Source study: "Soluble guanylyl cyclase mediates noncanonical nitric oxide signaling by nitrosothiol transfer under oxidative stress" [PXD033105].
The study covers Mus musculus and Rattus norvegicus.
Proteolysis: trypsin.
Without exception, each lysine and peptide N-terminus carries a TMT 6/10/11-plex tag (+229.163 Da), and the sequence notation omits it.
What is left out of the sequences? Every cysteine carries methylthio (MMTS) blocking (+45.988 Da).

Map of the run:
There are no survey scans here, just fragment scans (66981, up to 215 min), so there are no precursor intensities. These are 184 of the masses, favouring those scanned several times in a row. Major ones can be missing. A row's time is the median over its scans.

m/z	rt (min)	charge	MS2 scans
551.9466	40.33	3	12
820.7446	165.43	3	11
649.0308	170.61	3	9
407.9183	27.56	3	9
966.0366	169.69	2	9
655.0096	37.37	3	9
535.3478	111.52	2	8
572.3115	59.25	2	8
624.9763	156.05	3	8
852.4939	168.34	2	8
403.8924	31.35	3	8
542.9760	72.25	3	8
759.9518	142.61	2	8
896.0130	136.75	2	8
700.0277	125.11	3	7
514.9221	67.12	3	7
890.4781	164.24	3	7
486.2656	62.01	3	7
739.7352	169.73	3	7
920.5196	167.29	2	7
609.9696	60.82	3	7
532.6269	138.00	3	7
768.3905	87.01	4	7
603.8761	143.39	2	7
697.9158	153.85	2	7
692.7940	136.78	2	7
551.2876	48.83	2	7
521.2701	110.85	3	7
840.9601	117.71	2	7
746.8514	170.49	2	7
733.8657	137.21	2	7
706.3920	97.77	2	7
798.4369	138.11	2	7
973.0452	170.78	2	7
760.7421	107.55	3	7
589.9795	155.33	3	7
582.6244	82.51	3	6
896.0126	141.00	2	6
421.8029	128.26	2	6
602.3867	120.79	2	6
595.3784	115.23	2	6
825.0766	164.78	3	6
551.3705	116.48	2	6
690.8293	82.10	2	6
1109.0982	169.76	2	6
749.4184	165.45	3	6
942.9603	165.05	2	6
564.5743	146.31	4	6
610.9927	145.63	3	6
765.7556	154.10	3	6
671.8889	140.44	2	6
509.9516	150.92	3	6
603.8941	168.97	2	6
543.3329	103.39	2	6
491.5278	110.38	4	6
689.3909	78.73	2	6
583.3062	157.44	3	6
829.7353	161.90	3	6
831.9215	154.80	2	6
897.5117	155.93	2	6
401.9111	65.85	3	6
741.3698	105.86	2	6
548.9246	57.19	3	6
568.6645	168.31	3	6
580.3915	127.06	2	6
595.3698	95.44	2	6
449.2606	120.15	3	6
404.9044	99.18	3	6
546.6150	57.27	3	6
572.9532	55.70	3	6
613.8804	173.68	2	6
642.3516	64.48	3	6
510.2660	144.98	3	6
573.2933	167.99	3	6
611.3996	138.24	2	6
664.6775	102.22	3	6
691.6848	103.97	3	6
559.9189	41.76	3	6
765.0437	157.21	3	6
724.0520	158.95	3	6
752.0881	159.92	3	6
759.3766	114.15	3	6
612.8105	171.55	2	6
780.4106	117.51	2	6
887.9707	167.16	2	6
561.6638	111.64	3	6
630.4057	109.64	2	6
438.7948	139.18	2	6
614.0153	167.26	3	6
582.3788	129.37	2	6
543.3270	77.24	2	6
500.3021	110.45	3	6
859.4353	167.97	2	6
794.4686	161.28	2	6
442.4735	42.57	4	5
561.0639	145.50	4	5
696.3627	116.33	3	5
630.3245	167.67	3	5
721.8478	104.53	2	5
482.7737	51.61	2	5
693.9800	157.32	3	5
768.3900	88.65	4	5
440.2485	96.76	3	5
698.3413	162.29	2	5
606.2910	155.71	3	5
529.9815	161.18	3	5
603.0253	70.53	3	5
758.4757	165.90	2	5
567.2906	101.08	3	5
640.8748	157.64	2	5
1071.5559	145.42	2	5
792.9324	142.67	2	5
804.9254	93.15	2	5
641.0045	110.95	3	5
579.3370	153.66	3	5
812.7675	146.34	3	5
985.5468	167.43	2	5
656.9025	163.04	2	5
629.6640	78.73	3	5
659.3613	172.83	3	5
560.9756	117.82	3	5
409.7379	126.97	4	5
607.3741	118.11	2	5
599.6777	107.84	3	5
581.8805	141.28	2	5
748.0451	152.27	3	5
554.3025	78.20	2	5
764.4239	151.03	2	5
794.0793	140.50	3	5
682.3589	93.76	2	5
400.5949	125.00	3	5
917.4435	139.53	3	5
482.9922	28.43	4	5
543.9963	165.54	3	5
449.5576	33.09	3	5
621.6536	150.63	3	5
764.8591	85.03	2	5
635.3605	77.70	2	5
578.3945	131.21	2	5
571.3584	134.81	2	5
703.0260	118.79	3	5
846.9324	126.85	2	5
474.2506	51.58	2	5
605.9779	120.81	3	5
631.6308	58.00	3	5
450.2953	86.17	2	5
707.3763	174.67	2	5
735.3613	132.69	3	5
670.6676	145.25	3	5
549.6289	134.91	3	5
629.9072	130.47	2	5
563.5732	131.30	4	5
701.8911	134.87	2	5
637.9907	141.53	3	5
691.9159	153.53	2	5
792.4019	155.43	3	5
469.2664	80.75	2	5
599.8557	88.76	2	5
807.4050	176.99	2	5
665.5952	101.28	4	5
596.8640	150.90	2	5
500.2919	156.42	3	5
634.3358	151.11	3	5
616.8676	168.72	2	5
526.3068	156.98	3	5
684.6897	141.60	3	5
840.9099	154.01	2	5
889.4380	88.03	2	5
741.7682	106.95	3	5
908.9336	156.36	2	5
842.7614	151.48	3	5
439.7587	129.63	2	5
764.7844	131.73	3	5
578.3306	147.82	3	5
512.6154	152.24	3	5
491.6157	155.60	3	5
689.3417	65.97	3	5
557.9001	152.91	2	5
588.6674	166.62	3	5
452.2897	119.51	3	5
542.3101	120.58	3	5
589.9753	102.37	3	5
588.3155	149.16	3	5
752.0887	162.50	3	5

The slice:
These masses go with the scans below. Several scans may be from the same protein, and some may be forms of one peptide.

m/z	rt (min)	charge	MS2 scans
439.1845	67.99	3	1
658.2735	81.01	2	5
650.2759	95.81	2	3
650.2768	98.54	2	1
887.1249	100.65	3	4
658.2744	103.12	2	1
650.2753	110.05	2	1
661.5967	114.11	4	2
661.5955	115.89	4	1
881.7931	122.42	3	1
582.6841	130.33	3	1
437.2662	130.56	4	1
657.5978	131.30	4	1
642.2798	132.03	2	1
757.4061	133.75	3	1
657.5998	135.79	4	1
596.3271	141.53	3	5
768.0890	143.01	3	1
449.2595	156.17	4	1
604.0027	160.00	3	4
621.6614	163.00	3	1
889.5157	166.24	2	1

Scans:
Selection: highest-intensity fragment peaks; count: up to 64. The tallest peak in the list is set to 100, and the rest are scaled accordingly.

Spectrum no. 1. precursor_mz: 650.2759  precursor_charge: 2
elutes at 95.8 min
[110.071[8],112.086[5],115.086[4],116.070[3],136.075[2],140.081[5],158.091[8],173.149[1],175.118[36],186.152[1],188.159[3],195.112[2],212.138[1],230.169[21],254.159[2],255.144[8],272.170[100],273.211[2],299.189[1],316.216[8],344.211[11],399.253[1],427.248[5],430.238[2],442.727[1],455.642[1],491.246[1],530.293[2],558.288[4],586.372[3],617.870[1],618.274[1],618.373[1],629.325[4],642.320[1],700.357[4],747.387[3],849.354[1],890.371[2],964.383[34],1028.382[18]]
Candidate: NM[Oxidation]MAACDPR - fairly high, 90% / NMM[Oxidation]AACDPR - very low, 5%
Same sequence; the site is what is uncertain.
Fragment ions for the leading candidate: 272.170 -> y_2; 175.118 -> y_1; 964.383 -> b_7-CH4SO; 230.169 -> whole tag; 1028.382 -> b_7; 344.211 -> b_1; 255.144 -> y_2-NH3; 316.216 -> a_1; 158.091 -> y_1-NH3; 427.248 -> b_2-CH4SO; 112.086 -> imm(R-NH3); 629.325 -> b_4-CH4SO; 700.357 -> b_5-CH4SO; 558.288 -> b_3-CH4SO; 254.159 -> y_2-H2O; 849.354 -> b_6-CH4SO; 618.274 -> parent-CH4SO^2+; 491.246 -> b_2

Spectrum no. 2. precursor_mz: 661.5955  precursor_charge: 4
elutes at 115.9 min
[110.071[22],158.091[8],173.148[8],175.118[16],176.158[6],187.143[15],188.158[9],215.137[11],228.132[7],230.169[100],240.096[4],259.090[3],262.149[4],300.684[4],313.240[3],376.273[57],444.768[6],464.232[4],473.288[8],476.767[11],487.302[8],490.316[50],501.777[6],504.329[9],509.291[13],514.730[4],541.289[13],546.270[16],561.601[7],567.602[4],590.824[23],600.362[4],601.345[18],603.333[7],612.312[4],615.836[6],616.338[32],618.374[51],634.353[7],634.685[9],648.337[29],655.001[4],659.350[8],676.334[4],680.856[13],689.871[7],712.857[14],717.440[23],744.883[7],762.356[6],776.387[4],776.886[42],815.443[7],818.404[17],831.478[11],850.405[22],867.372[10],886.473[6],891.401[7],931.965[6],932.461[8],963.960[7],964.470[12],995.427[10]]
Candidate: M[Oxidation]SMKEVDEQM[Oxidation]LNVQNK - fairly high, 90% / MSM[Oxidation]KEVDEQM[Oxidation]LNVQNK - very low, 10%
Same sequence; the site is what is uncertain.
Fragment ions for the leading candidate: 230.169 -> whole tag; 376.273 -> y_1; 618.374 -> y_3; 490.316 -> y_2; 776.886 -> b_9^2+; 648.337 -> b_7^2+; 717.440 -> y_4; 590.824 -> b_6^2+; 850.405 -> b_10^2+; 601.345 -> y_3-NH3; 712.857 -> b_8^2+; 541.289 -> b_5^2+; 964.470 -> b_12^2+ iso1; 831.478 -> y_5; 476.767 -> b_4^2+; 487.302 -> int KE; 473.288 -> y_2-NH3; 228.132 -> int LN; 963.960 -> b_12^2+; 600.362 -> y_3-H2O; 464.232 -> b_2

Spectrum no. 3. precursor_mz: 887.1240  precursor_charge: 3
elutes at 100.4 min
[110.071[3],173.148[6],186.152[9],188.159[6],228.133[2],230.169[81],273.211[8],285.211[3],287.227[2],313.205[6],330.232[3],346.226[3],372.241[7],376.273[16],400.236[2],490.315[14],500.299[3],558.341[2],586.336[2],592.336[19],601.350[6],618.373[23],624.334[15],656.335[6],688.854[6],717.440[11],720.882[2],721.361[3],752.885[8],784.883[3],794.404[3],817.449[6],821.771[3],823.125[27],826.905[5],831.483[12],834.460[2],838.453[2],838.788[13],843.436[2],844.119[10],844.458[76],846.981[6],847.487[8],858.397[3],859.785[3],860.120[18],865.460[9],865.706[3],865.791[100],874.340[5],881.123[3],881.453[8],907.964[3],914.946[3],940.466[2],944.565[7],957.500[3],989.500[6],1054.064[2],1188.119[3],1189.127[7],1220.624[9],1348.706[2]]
Compared with scan 2, the neutral mass is about 16.00 Da heavier. Recurring here: scan 2's y_1, y_2, y_3, y_4 and y_5. Shifted by that mass, divided by the ion's charge: that scan's b_7^2+ to 656.335, b_9^2+ to 784.883, b_10^2+ to 858.397.
Candidate: M[Dioxidation]SMKEVDEQM[Oxidation]LNVQNK - medium, 65% / MSM[Dioxidation]KEVDEQM[Oxidation]LNVQNK - very low, 20%
Same sequence; the site is what is uncertain.
Fragment ions for the leading candidate: 865.791 -> parent-CH4SO^3+; 230.169 -> whole tag; 618.373 -> y_3; 376.273 -> y_1; 490.315 -> y_2; 831.483 -> y_5; 717.440 -> y_4; 881.453 -> parent-NH3^3+; 944.565 -> y_6; 601.350 -> y_3-NH3; 656.335 -> b_7^2+; 784.883 -> b_9^2+; 858.397 -> b_10^2+; 914.946 -> b_11^2+; 881.123 -> parent-H2O^3+; 1348.706 -> y_9

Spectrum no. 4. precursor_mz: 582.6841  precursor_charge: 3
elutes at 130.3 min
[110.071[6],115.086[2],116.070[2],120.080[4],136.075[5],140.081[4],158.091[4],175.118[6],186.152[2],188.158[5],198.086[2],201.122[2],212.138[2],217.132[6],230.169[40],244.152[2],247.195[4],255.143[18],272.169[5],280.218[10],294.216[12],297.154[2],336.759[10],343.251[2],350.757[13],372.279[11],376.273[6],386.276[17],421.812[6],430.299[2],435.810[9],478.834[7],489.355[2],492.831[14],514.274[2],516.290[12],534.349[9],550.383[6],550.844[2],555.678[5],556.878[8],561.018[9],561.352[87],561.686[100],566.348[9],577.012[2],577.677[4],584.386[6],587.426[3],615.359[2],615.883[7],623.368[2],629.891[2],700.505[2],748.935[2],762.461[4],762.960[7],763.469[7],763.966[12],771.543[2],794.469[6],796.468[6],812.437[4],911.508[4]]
Candidate: KLAVNM[Oxidation]VPFPR - high, 99%
Fragment ions: 561.686 -> parent-CH4SO^3+ iso1; 561.352 -> parent-CH4SO^3+; 230.169 -> whole tag; 255.143 -> y_2-NH3; 386.276 -> b_3^2+; 492.831 -> b_5^2+; 350.757 -> b_2^2+; 294.216 -> b_1^2+; 516.290 -> y_4; 435.810 -> b_4^2+; 566.348 -> b_6^2+; 615.883 -> b_7^2+; 175.118 -> y_1; 272.169 -> y_2; 120.080 -> imm(F); 158.091 -> y_1-NH3; 911.508 -> y_8-CH4SO; 812.437 -> y_7-CH4SO; 587.426 -> b_1; 615.359 -> y_5; 771.543 -> b_3; 577.012 -> parent-NH3^3+; 700.505 -> b_2

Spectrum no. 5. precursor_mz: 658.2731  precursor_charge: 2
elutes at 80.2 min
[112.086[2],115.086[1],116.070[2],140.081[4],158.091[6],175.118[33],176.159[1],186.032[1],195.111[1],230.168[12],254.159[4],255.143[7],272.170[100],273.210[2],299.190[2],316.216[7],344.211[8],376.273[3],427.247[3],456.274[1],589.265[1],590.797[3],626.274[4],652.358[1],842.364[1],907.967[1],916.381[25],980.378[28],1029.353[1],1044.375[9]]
Relative to scan 1, the neutral mass is about 15.99 Da heavier. The peaks in common include that scan's b_1, y_1 and y_2. Shifted by that mass: scan 1's b_7 to 1044.375.
Candidate: NM[Oxidation]M[Oxidation]AACDPR - fairly high, 90%
Fragment ions: 272.170 -> y_2; 175.118 -> y_1; 980.378 -> b_7-CH4SO; 230.168 -> whole tag; 1044.375 -> b_7; 344.211 -> b_1; 316.216 -> a_1; 255.143 -> y_2-NH3; 158.091 -> y_1-NH3; 626.274 -> parent-CH4SO^2+; 254.159 -> y_2-H2O; 427.247 -> b_2-CH4SO; 112.086 -> imm(R-NH3)

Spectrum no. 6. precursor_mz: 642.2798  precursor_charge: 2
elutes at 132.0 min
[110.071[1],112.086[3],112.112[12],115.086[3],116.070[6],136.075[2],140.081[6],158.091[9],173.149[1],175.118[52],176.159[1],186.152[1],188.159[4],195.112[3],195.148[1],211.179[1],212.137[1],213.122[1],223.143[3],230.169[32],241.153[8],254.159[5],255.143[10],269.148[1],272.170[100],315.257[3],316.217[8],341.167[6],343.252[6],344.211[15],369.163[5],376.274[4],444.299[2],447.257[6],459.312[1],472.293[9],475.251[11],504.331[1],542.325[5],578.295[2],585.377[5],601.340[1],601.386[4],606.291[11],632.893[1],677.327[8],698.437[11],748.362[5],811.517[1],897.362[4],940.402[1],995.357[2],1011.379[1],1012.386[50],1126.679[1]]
Compared with scan 1, the neutral mass is about 15.99 Da lighter. Recurring here: scan 1's b_1, y_1 and y_2. Moved by the same mass: scan 1's b_2 to 475.251, b_7 to 1012.386.
Candidate: NMMAACDPR - high, 99%
Fragment ions: 272.170 -> y_2; 175.118 -> y_1; 1012.386 -> b_7; 230.169 -> whole tag; 344.211 -> b_1; 606.291 -> b_3; 475.251 -> b_2; 255.143 -> y_2-NH3; 158.091 -> y_1-NH3; 677.327 -> b_4; 316.217 -> a_1; 447.257 -> a_2; 748.362 -> b_5; 254.159 -> y_2-H2O; 897.362 -> b_6; 112.086 -> imm(R-NH3); 578.295 -> a_3; 995.357 -> b_7-NH3

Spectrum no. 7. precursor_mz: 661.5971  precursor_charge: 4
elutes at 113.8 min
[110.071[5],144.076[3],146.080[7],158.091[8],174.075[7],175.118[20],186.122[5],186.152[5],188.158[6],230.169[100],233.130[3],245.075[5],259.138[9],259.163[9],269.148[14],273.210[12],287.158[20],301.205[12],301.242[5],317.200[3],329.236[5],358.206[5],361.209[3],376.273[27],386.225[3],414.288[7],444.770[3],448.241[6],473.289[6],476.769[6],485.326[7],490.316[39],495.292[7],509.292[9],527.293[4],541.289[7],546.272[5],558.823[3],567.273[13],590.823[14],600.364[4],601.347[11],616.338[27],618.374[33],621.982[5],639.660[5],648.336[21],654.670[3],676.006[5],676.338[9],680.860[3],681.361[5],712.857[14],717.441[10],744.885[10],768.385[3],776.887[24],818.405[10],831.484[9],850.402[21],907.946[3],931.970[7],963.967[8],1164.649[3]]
The same precursor as scan 2, but 2 min earlier. A modification may sit on another residue here, which would move the fragments between the two sites. Shared peaks include scan 2's b_9^2+, b_10^2+, b_12^2+, y_1, y_2, y_3, y_4 and y_5.
Candidate: MSM[Oxidation]KEVDEQM[Oxidation]LNVQNK - high, 98%
Fragment ions: 230.169 -> whole tag; 490.316 -> y_2; 618.374 -> y_3; 376.273 -> y_1; 776.887 -> b_9^2+; 648.336 -> b_7^2+; 850.402 -> b_10^2+; 712.857 -> b_8^2+; 590.823 -> b_6^2+; 601.347 -> y_3-NH3; 717.441 -> y_4; 831.484 -> y_5; 963.967 -> b_12^2+; 541.289 -> b_5^2+; 476.769 -> b_4^2+; 448.241 -> b_2; 473.289 -> y_2-NH3; 245.075 -> int DE; 600.364 -> y_3-H2O; 361.209 -> b_1

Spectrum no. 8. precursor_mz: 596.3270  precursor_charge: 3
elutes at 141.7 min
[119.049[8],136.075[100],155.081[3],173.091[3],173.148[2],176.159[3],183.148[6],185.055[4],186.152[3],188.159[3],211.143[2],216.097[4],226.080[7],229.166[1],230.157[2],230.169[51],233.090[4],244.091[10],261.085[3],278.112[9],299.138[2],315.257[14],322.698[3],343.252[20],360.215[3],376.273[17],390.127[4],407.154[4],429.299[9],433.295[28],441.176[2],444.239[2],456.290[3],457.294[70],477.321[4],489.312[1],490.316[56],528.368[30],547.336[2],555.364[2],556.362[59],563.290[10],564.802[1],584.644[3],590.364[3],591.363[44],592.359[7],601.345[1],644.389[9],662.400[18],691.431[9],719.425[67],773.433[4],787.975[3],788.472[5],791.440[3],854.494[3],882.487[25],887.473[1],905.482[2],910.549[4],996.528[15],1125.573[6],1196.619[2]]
Candidate: INVYYNEATGGK - high, 99%
Fragment ions: 136.075 -> imm(Y); 457.294 -> b_2; 719.425 -> b_4; 556.362 -> b_3; 490.316 -> y_3; 230.169 -> whole tag; 591.363 -> y_4; 528.368 -> a_3; 433.295 -> y_2; 882.487 -> b_5; 343.252 -> b_1; 662.400 -> y_5; 376.273 -> y_1; 996.528 -> b_6; 315.257 -> a_1; 244.091 -> int NE; 691.431 -> a_4; 278.112 -> int YN; 429.299 -> a_2; 644.389 -> y_5-H2O; 226.080 -> int NE-H2O; 1125.573 -> b_7; 773.433 -> y_6-H2O; 216.097 -> int TGG; 407.154 -> int YNE; 791.440 -> y_6; 322.698 -> y_5-H2O^2+; 854.494 -> a_5; 173.091 -> int AT; 155.081 -> int AT-H2O; 1196.619 -> b_8; 444.239 -> y_7-H2O^2+; 905.482 -> y_7; 441.176 -> int YYN; 887.473 -> y_7-H2O

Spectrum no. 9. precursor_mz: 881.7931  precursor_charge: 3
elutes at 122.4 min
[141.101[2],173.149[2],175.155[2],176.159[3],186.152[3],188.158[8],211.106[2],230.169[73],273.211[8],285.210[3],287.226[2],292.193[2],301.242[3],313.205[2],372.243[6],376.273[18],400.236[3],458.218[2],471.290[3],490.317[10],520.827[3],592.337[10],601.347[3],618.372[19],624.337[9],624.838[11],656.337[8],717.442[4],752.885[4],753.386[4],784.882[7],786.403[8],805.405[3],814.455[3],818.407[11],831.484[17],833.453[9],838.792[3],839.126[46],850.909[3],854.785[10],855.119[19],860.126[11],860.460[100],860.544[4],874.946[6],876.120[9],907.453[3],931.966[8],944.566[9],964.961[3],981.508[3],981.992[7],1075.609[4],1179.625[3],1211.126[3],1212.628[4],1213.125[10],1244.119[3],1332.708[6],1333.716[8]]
The same neutral mass as scan 7, at another charge, but 9 min later. A modification may sit on another residue here, which would move the fragments between the two sites. Shared peaks include scan 7's y_1, y_2, y_3, y_4 and y_5.
Candidate: M[Oxidation]SM[Oxidation]KEVDEQMLNVQNK - high, 99%
Fragment ions: 860.460 -> parent-CH4SO^3+; 230.169 -> whole tag; 618.372 -> y_3; 376.273 -> y_1; 831.484 -> y_5; 490.317 -> y_2; 876.120 -> parent-NH3^3+; 944.566 -> y_6; 1333.716 -> y_9 iso1; 656.337 -> b_7^2+; 784.882 -> b_9^2+; 1332.708 -> y_9; 1075.609 -> y_7; 717.442 -> y_4; 400.236 -> b_2-CH4SO; 601.347 -> y_3-NH3; 814.455 -> y_5-NH3

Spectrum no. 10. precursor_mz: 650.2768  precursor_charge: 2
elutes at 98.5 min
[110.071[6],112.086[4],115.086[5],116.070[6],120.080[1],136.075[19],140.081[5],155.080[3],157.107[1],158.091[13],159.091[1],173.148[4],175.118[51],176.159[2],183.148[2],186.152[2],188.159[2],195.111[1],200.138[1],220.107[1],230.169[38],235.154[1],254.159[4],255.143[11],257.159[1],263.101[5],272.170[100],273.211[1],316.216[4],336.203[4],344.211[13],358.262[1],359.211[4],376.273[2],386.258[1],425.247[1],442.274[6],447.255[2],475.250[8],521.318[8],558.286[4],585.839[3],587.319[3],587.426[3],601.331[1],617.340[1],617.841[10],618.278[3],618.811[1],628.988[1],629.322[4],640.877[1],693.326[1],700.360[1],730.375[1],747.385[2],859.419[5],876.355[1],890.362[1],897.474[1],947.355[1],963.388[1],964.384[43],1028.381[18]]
Same precursor as scan 1, but 3 min later. A modification may sit on another residue here, which would move the fragments between the two sites. The peaks in common include scan 1's b_1, b_7, y_1 and y_2.
Candidate: NMM[Oxidation]AACDPR - high, 98%
Fragment ions: 272.170 -> y_2; 175.118 -> y_1; 964.384 -> b_7-CH4SO; 230.169 -> whole tag; 1028.381 -> b_7; 158.091 -> y_1-NH3; 344.211 -> b_1; 255.143 -> y_2-NH3; 475.250 -> b_2; 254.159 -> y_2-H2O; 316.216 -> a_1; 112.086 -> imm(R-NH3); 558.286 -> b_3-CH4SO; 629.322 -> b_4-CH4SO; 618.278 -> parent-CH4SO^2+; 447.255 -> a_2; 700.360 -> b_5-CH4SO; 157.107 -> y_1-H2O; 693.326 -> b_4

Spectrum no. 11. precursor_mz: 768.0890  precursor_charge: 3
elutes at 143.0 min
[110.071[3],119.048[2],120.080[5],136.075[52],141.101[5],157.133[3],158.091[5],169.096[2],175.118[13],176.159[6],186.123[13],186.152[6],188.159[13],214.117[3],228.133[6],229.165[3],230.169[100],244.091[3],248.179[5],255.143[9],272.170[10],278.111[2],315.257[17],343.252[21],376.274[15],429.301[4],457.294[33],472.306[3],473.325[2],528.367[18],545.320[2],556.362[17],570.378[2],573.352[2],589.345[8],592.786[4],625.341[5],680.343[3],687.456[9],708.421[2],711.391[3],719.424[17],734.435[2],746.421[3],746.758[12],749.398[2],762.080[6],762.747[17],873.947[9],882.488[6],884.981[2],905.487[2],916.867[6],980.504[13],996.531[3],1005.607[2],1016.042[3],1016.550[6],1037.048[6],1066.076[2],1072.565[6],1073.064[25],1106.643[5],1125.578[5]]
Compared with scan 8, the neutral mass is about 515.29 Da heavier. Shared peaks include scan 8's b_1, b_2, b_3, b_4, b_5, b_6 and b_7. Moved by the same mass: that scan's y_3 to 1005.607 (y_7 here), y_4 to 1106.643 (y_8 here).
Candidate: INVYYNEATGGKYVPR - high, 99%
Fragment ions: 230.169 -> whole tag; 136.075 -> imm(Y); 457.294 -> b_2; 343.252 -> b_1; 528.367 -> a_3; 719.424 -> b_4; 315.257 -> a_1; 556.362 -> b_3; 186.123 -> y_3^2+; 980.504 -> y_15^2+; 175.118 -> y_1; 272.170 -> y_2; 873.947 -> y_13^2+; 255.143 -> y_2-NH3; 589.345 -> y_9^2+; 762.080 -> parent-H2O^3+; 882.488 -> b_5; 1016.550 -> b_14^2+ iso1; 1106.643 -> y_8; 158.091 -> y_1-NH3; 1125.578 -> b_7; 429.301 -> a_2; 244.091 -> int NE; 1016.042 -> b_14^2+; 214.117 -> int NV; 472.306 -> int GGK; 996.531 -> b_6; 278.111 -> int YN; 573.352 -> int TGGK; 884.981 -> b_12^2+; 1005.607 -> y_7

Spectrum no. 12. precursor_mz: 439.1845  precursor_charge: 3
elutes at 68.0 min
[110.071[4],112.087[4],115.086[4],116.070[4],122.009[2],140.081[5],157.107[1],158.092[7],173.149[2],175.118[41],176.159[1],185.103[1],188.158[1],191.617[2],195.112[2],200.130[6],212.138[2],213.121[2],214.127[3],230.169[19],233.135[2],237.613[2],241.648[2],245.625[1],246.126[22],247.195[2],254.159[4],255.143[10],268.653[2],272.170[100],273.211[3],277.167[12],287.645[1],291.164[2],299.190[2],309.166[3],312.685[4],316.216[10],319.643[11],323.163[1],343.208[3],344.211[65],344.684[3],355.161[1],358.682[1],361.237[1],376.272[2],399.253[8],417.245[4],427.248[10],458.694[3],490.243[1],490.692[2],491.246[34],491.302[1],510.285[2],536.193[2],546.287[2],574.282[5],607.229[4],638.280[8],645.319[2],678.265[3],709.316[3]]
Same neutral mass as scan 5, in a different charge state, but 12 min earlier. Shared peaks include that scan's b_1, y_1 and y_2.
Candidate: NM[Oxidation]M[Oxidation]AACDPR - high, 99%
Fragment ions: 272.170 -> y_2; 344.211 -> b_1; 175.118 -> y_1; 491.246 -> b_2; 230.169 -> whole tag; 316.216 -> a_1; 255.143 -> y_2-NH3; 427.248 -> b_2-CH4SO; 638.280 -> b_3; 158.092 -> y_1-NH3; 574.282 -> b_3-CH4SO; 607.229 -> y_5; 254.159 -> y_2-H2O; 112.087 -> imm(R-NH3); 709.316 -> b_4; 678.265 -> y_6; 536.193 -> y_4; 645.319 -> b_4-CH4SO; 157.107 -> y_1-H2O

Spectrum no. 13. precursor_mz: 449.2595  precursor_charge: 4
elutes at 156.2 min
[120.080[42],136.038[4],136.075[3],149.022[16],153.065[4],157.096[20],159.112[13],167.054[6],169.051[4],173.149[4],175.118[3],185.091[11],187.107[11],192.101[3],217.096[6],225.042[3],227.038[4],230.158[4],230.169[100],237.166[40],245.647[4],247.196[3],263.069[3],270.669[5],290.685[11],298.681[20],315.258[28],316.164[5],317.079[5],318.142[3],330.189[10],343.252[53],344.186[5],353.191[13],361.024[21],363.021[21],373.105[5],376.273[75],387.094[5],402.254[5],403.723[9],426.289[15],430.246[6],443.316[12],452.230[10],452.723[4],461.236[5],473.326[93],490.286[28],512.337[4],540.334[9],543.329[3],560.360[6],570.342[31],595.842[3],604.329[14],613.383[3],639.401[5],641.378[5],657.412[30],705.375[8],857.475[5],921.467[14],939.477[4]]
Candidate: IM[Oxidation]NTFSVVPSPK - high, 99%
Fragment ions: 230.169 -> whole tag; 473.326 -> y_2; 376.273 -> y_1; 343.252 -> b_1; 120.080 -> imm(F); 237.166 -> y_2^2+; 657.412 -> y_4; 490.286 -> b_2; 315.258 -> a_1; 157.096 -> int PS-CO; 426.289 -> b_2-CH4SO; 604.329 -> b_3; 921.467 -> b_6-H2O; 159.112 -> int SV-CO; 187.107 -> int SV; 185.091 -> int PS; 540.334 -> b_3-CH4SO; 705.375 -> b_4; 560.360 -> y_3; 641.378 -> b_4-CH4SO; 639.401 -> y_4-H2O; 939.477 -> b_6; 543.329 -> y_3-NH3

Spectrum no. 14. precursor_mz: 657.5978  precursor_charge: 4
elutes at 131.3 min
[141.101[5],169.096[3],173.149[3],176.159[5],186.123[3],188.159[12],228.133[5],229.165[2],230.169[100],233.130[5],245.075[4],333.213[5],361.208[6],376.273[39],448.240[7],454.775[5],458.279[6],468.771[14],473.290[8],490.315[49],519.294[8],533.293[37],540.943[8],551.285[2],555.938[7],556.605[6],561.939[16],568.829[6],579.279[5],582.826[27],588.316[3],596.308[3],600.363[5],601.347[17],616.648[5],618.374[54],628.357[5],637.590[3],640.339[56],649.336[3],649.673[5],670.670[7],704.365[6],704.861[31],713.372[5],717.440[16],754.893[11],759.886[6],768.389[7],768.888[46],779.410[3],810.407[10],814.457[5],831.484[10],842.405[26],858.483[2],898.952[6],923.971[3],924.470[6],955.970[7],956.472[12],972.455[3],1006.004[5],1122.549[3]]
Relative to scan 2, the neutral mass is about 15.99 Da lighter. The peaks in common include that scan's y_1, y_2, y_3, y_4 and y_5. Shifted by that mass, divided by the ion's charge: that scan's b_2 to 448.240, b_4^2+ to 468.771, b_5^2+ to 533.293, b_6^2+ to 582.826, b_7^2+ to 640.339.
Candidate: MSMKEVDEQM[Oxidation]LNVQNK - high, 99%
Fragment ions: 230.169 -> whole tag; 640.339 -> b_7^2+; 618.374 -> y_3; 490.315 -> y_2; 768.888 -> b_9^2+; 376.273 -> y_1; 533.293 -> b_5^2+; 704.861 -> b_8^2+; 582.826 -> b_6^2+; 842.405 -> b_10^2+; 601.347 -> y_3-NH3; 717.440 -> y_4; 468.771 -> b_4^2+; 956.472 -> b_12^2+ iso1; 831.484 -> y_5; 473.290 -> y_2-NH3; 448.240 -> b_2; 955.970 -> b_12^2+; 898.952 -> b_11^2+; 361.208 -> b_1; 759.886 -> b_9-H2O^2+; 579.279 -> b_3; 814.457 -> y_5-NH3; 228.133 -> int LN; 333.213 -> a_1; 600.363 -> y_3-H2O; 245.075 -> int DE; 551.285 -> a_3

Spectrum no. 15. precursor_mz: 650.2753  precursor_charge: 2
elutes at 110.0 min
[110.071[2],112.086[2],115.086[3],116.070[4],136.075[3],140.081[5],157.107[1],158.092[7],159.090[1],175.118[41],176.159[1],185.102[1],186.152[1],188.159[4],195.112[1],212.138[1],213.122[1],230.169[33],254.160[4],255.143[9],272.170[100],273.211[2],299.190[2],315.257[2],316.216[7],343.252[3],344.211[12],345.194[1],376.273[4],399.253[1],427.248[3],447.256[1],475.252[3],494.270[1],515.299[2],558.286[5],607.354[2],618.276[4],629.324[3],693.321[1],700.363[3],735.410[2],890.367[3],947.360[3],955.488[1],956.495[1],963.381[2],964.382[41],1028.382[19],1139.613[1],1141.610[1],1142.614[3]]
Same precursor as scan 1, but 14 min later. A modification may sit on another residue here, which would move the fragments between the two sites. Shared peaks include that scan's b_1, b_7, y_1 and y_2.
Candidate: NMM[Oxidation]AACDPR - fairly high, 95%
Fragment ions: 272.170 -> y_2; 175.118 -> y_1; 964.382 -> b_7-CH4SO; 230.169 -> whole tag; 1028.382 -> b_7; 344.211 -> b_1; 255.143 -> y_2-NH3; 316.216 -> a_1; 158.092 -> y_1-NH3; 558.286 -> b_3-CH4SO; 254.160 -> y_2-H2O; 618.276 -> parent-CH4SO^2+; 629.324 -> b_4-CH4SO; 700.363 -> b_5-CH4SO; 475.252 -> b_2; 112.086 -> imm(R-NH3); 447.256 -> a_2; 693.321 -> b_4; 157.107 -> y_1-H2O

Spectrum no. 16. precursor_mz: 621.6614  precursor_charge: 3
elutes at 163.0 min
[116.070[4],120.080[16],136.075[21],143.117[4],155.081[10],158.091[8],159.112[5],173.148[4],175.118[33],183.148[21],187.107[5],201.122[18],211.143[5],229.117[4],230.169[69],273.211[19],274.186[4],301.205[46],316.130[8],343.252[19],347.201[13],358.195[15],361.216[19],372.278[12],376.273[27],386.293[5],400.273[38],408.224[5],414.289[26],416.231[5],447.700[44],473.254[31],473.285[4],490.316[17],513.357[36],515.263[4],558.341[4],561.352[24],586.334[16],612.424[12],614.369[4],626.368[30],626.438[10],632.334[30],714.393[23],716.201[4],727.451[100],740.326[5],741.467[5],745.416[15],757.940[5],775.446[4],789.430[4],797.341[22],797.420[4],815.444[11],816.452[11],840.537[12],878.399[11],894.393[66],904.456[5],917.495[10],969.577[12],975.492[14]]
Candidate: AVLVDLEPGTM[Dioxidation]DSVR - fairly high, 90%
Fragment ions: 727.451 -> b_5; 230.169 -> whole tag; 894.393 -> y_8; 301.205 -> b_1; 447.700 -> y_8^2+; 400.273 -> b_2; 513.357 -> b_3; 175.118 -> y_1; 797.341 -> y_7; 273.211 -> a_1; 361.216 -> y_3; 201.122 -> int DL-CO; 969.577 -> b_7; 372.278 -> a_2; 612.424 -> b_4; 840.537 -> b_6; 155.081 -> int PG; 158.091 -> y_1-NH3; 187.107 -> int SV; 740.326 -> y_6; 159.112 -> int SV-CO; 229.117 -> int DL; 274.186 -> y_2

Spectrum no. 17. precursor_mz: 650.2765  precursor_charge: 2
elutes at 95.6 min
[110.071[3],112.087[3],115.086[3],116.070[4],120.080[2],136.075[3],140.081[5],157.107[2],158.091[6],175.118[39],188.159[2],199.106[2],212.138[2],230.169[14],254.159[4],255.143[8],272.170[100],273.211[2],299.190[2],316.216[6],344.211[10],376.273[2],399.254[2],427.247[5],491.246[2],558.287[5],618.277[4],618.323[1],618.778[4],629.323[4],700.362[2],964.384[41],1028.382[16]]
The same precursor as scan 10, but 3 min earlier. A modification may sit on another residue here, which would move the fragments between the two sites. The peaks in common include that scan's b_1, b_7, y_1 and y_2.
Candidate: NM[Oxidation]MAACDPR - fairly high, 90% / NMM[Oxidation]AACDPR - very low, 5%
Same sequence; the site is what is uncertain.
Fragment ions for the leading candidate: 272.170 -> y_2; 964.384 -> b_7-CH4SO; 175.118 -> y_1; 1028.382 -> b_7; 230.169 -> whole tag; 344.211 -> b_1; 255.143 -> y_2-NH3; 158.091 -> y_1-NH3; 316.216 -> a_1; 427.247 -> b_2-CH4SO; 558.287 -> b_3-CH4SO; 618.778 -> parent-CH4SO^2+ iso1; 254.159 -> y_2-H2O; 629.323 -> b_4-CH4SO; 618.277 -> parent-CH4SO^2+; 112.087 -> imm(R-NH3); 700.362 -> b_5-CH4SO; 157.107 -> y_1-H2O; 491.246 -> b_2

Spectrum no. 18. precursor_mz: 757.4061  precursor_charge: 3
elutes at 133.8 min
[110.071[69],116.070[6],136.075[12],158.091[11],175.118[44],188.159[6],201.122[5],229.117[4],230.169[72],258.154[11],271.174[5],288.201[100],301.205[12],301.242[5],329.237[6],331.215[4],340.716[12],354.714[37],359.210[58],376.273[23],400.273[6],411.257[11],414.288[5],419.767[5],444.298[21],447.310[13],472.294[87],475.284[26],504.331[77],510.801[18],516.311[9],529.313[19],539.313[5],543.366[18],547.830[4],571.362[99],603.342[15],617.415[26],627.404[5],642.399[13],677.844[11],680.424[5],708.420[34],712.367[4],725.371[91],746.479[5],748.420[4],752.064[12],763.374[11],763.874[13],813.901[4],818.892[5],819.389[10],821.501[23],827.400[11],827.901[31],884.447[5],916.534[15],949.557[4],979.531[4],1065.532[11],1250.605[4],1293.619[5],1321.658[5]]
Candidate: EIVHIQAGQCGNQIGAK - low, 50% / EIVHLQAGQCGNQIGAK - low, 50%
I/L variants: identical fragment masses.
Fragment ions for the leading candidate: 571.362 -> b_3; 472.294 -> b_2; 504.331 -> y_3; 230.169 -> whole tag; 110.071 -> imm(H); 359.210 -> b_1; 354.714 -> b_4^2+; 708.420 -> b_4; 617.415 -> y_4; 475.284 -> b_6^2+; 821.501 -> b_5; 376.273 -> y_1; 444.298 -> a_2; 543.366 -> a_3; 510.801 -> b_7^2+; 916.534 -> y_7; 603.342 -> b_9^2+; 763.874 -> b_12^2+ iso1; 447.310 -> y_2; 677.844 -> b_10^2+; 1065.532 -> y_8; 763.374 -> b_12^2+; 827.400 -> b_13^2+; 411.257 -> b_5^2+; 819.389 -> b_13-NH3^2+ iso1; 539.313 -> b_8^2+; 818.892 -> b_13-NH3^2+; 680.424 -> a_4; 1321.658 -> y_11; 949.557 -> b_6; 331.215 -> a_1; 1250.605 -> y_10

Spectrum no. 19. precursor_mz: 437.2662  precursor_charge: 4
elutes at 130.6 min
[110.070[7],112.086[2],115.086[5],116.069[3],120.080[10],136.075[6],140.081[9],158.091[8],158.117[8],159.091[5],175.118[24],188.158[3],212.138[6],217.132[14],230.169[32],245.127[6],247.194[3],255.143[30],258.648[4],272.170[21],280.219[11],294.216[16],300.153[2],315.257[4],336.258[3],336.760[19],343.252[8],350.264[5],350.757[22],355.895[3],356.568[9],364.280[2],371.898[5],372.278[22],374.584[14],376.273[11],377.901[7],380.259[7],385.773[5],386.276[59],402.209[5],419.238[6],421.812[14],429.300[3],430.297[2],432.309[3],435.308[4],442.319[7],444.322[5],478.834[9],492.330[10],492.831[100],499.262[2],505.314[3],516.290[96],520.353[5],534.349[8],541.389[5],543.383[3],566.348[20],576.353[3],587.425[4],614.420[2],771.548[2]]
Same neutral mass as scan 4, in a different charge state and at about the same time. The peaks in common include scan 4's b_2^2+, b_3, b_3^2+, b_5^2+, b_6^2+, y_1, y_2 and y_4.
Candidate: KLAVNM[Oxidation]VPFPR - high, 99%
Fragment ions: 492.831 -> b_5^2+; 516.290 -> y_4; 386.276 -> b_3^2+; 230.169 -> whole tag; 255.143 -> y_2-NH3; 175.118 -> y_1; 350.757 -> b_2^2+; 272.170 -> y_2; 566.348 -> b_6^2+; 294.216 -> b_1^2+; 217.132 -> int PF-CO; 120.080 -> imm(F); 158.091 -> y_1-NH3; 245.127 -> int PF; 419.238 -> y_3; 402.209 -> y_3-NH3; 258.648 -> y_4^2+; 587.425 -> b_1; 112.086 -> imm(R-NH3); 771.548 -> b_3; 499.262 -> y_4-NH3

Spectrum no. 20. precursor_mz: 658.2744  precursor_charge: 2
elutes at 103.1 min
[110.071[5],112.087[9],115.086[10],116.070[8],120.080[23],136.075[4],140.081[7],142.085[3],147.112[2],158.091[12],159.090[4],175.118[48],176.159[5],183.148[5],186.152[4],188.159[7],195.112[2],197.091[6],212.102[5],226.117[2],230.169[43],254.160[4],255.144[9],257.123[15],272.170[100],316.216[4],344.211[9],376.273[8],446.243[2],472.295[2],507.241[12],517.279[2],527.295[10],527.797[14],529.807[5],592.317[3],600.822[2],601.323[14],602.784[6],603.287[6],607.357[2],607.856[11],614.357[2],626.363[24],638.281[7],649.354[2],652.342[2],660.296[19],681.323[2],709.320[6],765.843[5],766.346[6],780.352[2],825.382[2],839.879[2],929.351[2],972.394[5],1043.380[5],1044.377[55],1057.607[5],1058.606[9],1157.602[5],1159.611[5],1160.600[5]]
Same neutral mass as scan 12, in a different charge state, but 35 min later. Shared peaks include that scan's b_1, b_3, b_4, y_1 and y_2.
Candidate: NM[Oxidation]M[Oxidation]AACDPR - high, 99%
Fragment ions: 272.170 -> y_2; 1044.377 -> b_7; 175.118 -> y_1; 230.169 -> whole tag; 158.091 -> y_1-NH3; 112.087 -> imm(R-NH3); 344.211 -> b_1; 255.144 -> y_2-NH3; 638.281 -> b_3; 709.320 -> b_4; 254.160 -> y_2-H2O; 316.216 -> a_1; 780.352 -> b_5; 929.351 -> b_6; 681.323 -> a_4

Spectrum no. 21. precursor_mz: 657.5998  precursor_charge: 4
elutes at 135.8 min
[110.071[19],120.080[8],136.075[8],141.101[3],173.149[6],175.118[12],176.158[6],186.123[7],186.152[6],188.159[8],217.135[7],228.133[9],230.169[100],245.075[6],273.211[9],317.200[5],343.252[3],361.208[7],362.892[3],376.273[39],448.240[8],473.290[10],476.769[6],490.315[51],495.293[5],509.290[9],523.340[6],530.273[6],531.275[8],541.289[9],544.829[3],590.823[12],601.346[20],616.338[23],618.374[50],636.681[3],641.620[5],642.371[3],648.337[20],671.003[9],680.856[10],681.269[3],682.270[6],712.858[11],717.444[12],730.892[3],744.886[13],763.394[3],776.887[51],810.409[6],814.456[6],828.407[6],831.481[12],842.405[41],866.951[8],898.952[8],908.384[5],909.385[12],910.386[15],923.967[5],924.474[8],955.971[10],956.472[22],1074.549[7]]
The same precursor as scan 14, but 4 min later. A modification may sit on another residue here, which would move the fragments between the two sites. Shared peaks include scan 14's b_10^2+, b_11^2+, b_12^2+, y_1, y_2, y_3, y_4 and y_5.
Candidate: MSM[Oxidation]KEVDEQMLNVQNK - high, 98%
Fragment ions: 230.169 -> whole tag; 776.887 -> b_9^2+; 490.315 -> y_2; 618.374 -> y_3; 842.405 -> b_10^2+; 376.273 -> y_1; 956.472 -> b_12^2+ iso1; 648.337 -> b_7^2+; 601.346 -> y_3-NH3; 590.823 -> b_6^2+; 717.444 -> y_4; 831.481 -> y_5; 712.858 -> b_8^2+; 955.971 -> b_12^2+; 473.290 -> y_2-NH3; 228.133 -> int LN; 541.289 -> b_5^2+; 531.275 -> b_3-CH4SO; 448.240 -> b_2; 898.952 -> b_11^2+; 361.208 -> b_1; 476.769 -> b_4^2+; 245.075 -> int DE; 814.456 -> y_5-NH3

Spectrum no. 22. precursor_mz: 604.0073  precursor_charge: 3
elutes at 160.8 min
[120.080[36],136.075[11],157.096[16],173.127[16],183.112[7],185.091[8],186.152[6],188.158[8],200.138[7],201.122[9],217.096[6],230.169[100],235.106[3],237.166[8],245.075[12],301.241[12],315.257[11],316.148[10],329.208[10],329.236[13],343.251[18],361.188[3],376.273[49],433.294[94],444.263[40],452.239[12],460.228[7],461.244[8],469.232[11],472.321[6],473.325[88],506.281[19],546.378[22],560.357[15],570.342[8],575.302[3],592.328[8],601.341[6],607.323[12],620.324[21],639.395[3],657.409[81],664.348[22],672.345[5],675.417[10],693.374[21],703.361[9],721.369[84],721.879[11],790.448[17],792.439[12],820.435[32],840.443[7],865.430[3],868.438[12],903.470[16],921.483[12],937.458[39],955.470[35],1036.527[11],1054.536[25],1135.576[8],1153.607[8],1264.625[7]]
Relative to scan 13, this peptide measures about 15.99 Da heavier. The peaks in common include scan 13's b_1, y_1, y_2, y_2^2+, y_3 and y_4. Moved by the same mass: that scan's b_2 to 506.281, b_3 to 620.324, b_4 to 721.369, b_6 to 955.470.
Candidate: IM[Dioxidation]NTFSVVPSPK - fairly high, 90%
Fragment ions: 230.169 -> whole tag; 473.325 -> y_2; 721.369 -> b_4; 657.409 -> y_4; 376.273 -> y_1; 937.458 -> b_6-H2O; 120.080 -> imm(F); 955.470 -> b_6; 1054.536 -> b_7; 620.324 -> b_3; 693.374 -> a_4; 506.281 -> b_2; 343.251 -> b_1; 157.096 -> int PS-CO; 560.357 -> y_3; 868.438 -> b_5; 315.257 -> a_1; 1036.527 -> b_7-H2O; 329.208 -> y_4^2+; 703.361 -> b_4-H2O; 592.328 -> a_3; 185.091 -> int PS; 1153.607 -> b_8; 237.166 -> y_2^2+; 840.443 -> a_5; 217.096 -> int FS-H2O; 639.395 -> y_4-H2O; 235.106 -> int FS

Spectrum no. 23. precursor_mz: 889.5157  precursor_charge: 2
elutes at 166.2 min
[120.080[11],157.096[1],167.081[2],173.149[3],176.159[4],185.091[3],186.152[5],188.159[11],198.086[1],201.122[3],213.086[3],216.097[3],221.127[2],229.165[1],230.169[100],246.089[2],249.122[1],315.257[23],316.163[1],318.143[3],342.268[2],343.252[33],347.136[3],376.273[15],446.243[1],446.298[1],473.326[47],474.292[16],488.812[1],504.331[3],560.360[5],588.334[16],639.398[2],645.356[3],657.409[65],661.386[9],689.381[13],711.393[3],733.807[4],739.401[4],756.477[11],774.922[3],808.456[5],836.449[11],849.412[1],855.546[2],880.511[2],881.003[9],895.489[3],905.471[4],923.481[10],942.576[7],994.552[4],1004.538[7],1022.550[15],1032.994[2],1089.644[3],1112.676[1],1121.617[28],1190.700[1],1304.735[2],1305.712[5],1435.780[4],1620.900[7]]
Relative to scan 13, this peptide measures about 15.99 Da lighter. Recurring here: that scan's b_1, y_1, y_2, y_3 and y_4. Shifted by that mass: that scan's b_2 to 474.292, b_3 to 588.334, b_4 to 689.381, b_6 to 923.481.
Candidate: IMNTFSVVPSPK - high, 99%
Fragment ions: 230.169 -> whole tag; 657.409 -> y_4; 473.326 -> y_2; 343.252 -> b_1; 1121.617 -> b_8; 315.257 -> a_1; 588.334 -> b_3; 474.292 -> b_2; 1022.550 -> b_7; 376.273 -> y_1; 689.381 -> b_4; 120.080 -> imm(F); 756.477 -> y_5; 836.449 -> b_5; 923.481 -> b_6; 881.003 -> parent-NH3^2+; 661.386 -> a_4; 942.576 -> y_7; 1004.538 -> b_7-H2O; 560.360 -> y_3; 808.456 -> a_5; 1305.712 -> b_10; 905.471 -> b_6-H2O; 1435.780 -> y_11; 994.552 -> a_7; 1089.644 -> y_8; 895.489 -> a_6; 185.091 -> int PS; 216.097 -> int NT; 347.136 -> int MNT; 167.081 -> int PS-H2O; 855.546 -> y_6; 1304.735 -> y_10; 880.511 -> parent-H2O^2+; 639.398 -> y_4-H2O; 246.089 -> int MN; 221.127 -> int TF-CO; 446.298 -> a_2; 249.122 -> int TF; 198.086 -> int NT-H2O; 1190.700 -> y_9; 157.096 -> int PS-CO

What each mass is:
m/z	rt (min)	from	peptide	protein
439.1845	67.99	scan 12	NM[Oxidation]M[Oxidation]AACDPR	Tubb4b (or a close relative)
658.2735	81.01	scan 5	NM[Oxidation]M[Oxidation]AACDPR	Tubb4b (or a close relative)
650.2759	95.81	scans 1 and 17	NM[Oxidation]MAACDPR (site uncertain)	Tubb4b (or a close relative)
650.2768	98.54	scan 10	NMM[Oxidation]AACDPR	Tubb4b (or a close relative)
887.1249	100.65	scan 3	M[Dioxidation]SMKEVDEQM[Oxidation]LNVQNK (site uncertain)	Tubb4b (or a close relative)
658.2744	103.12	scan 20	NM[Oxidation]M[Oxidation]AACDPR	Tubb4b (or a close relative)
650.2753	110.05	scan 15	NMM[Oxidation]AACDPR	Tubb4b (or a close relative)
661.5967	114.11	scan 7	MSM[Oxidation]KEVDEQM[Oxidation]LNVQNK	Tubb4b (or a close relative)
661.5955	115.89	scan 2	M[Oxidation]SMKEVDEQM[Oxidation]LNVQNK (site uncertain)	Tubb4b (or a close relative)
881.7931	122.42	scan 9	M[Oxidation]SM[Oxidation]KEVDEQMLNVQNK	Tubb4b (or a close relative)
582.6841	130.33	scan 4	KLAVNM[Oxidation]VPFPR	Tubb4b (or a close relative)
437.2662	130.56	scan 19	KLAVNM[Oxidation]VPFPR	Tubb4b (or a close relative)
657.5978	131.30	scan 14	MSMKEVDEQM[Oxidation]LNVQNK	Tubb4b (or a close relative)
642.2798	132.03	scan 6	NMMAACDPR	Tubb4b (or a close relative)
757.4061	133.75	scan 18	EIVHIQAGQCGNQIGAK (I or L uncertain)	Tubb4b (or a close relative)
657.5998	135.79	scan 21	MSM[Oxidation]KEVDEQMLNVQNK	Tubb4b (or a close relative)
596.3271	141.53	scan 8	INVYYNEATGGK	Tubb4b
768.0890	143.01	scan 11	INVYYNEATGGKYVPR	Tubb4b
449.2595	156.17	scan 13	IM[Oxidation]NTFSVVPSPK	Tubb4b (or a close relative)
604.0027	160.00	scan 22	IM[Dioxidation]NTFSVVPSPK	Tubb4b (or a close relative)
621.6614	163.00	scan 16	AVLVDLEPGTM[Dioxidation]DSVR	Tubb4b (or a close relative)
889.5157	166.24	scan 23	IMNTFSVVPSPK	Tubb4b (or a close relative)

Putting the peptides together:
- Scans 1, 2, 3, 4, 5, 6, 7, 8, 9, 10, 11, 12, 13, 14, 15, 16, 17, 18, 19, 20, 21, 22 and 23: 8 peptides of Tubulin beta-4B chain (Tubb4b, Q6P9T8, Rattus norvegicus). These scans cover residues 3-19, 47-77, 163-174, 252-262, 298-306 and 321-336 of its 445 residues. 6 of the peptides could also come from a close relative.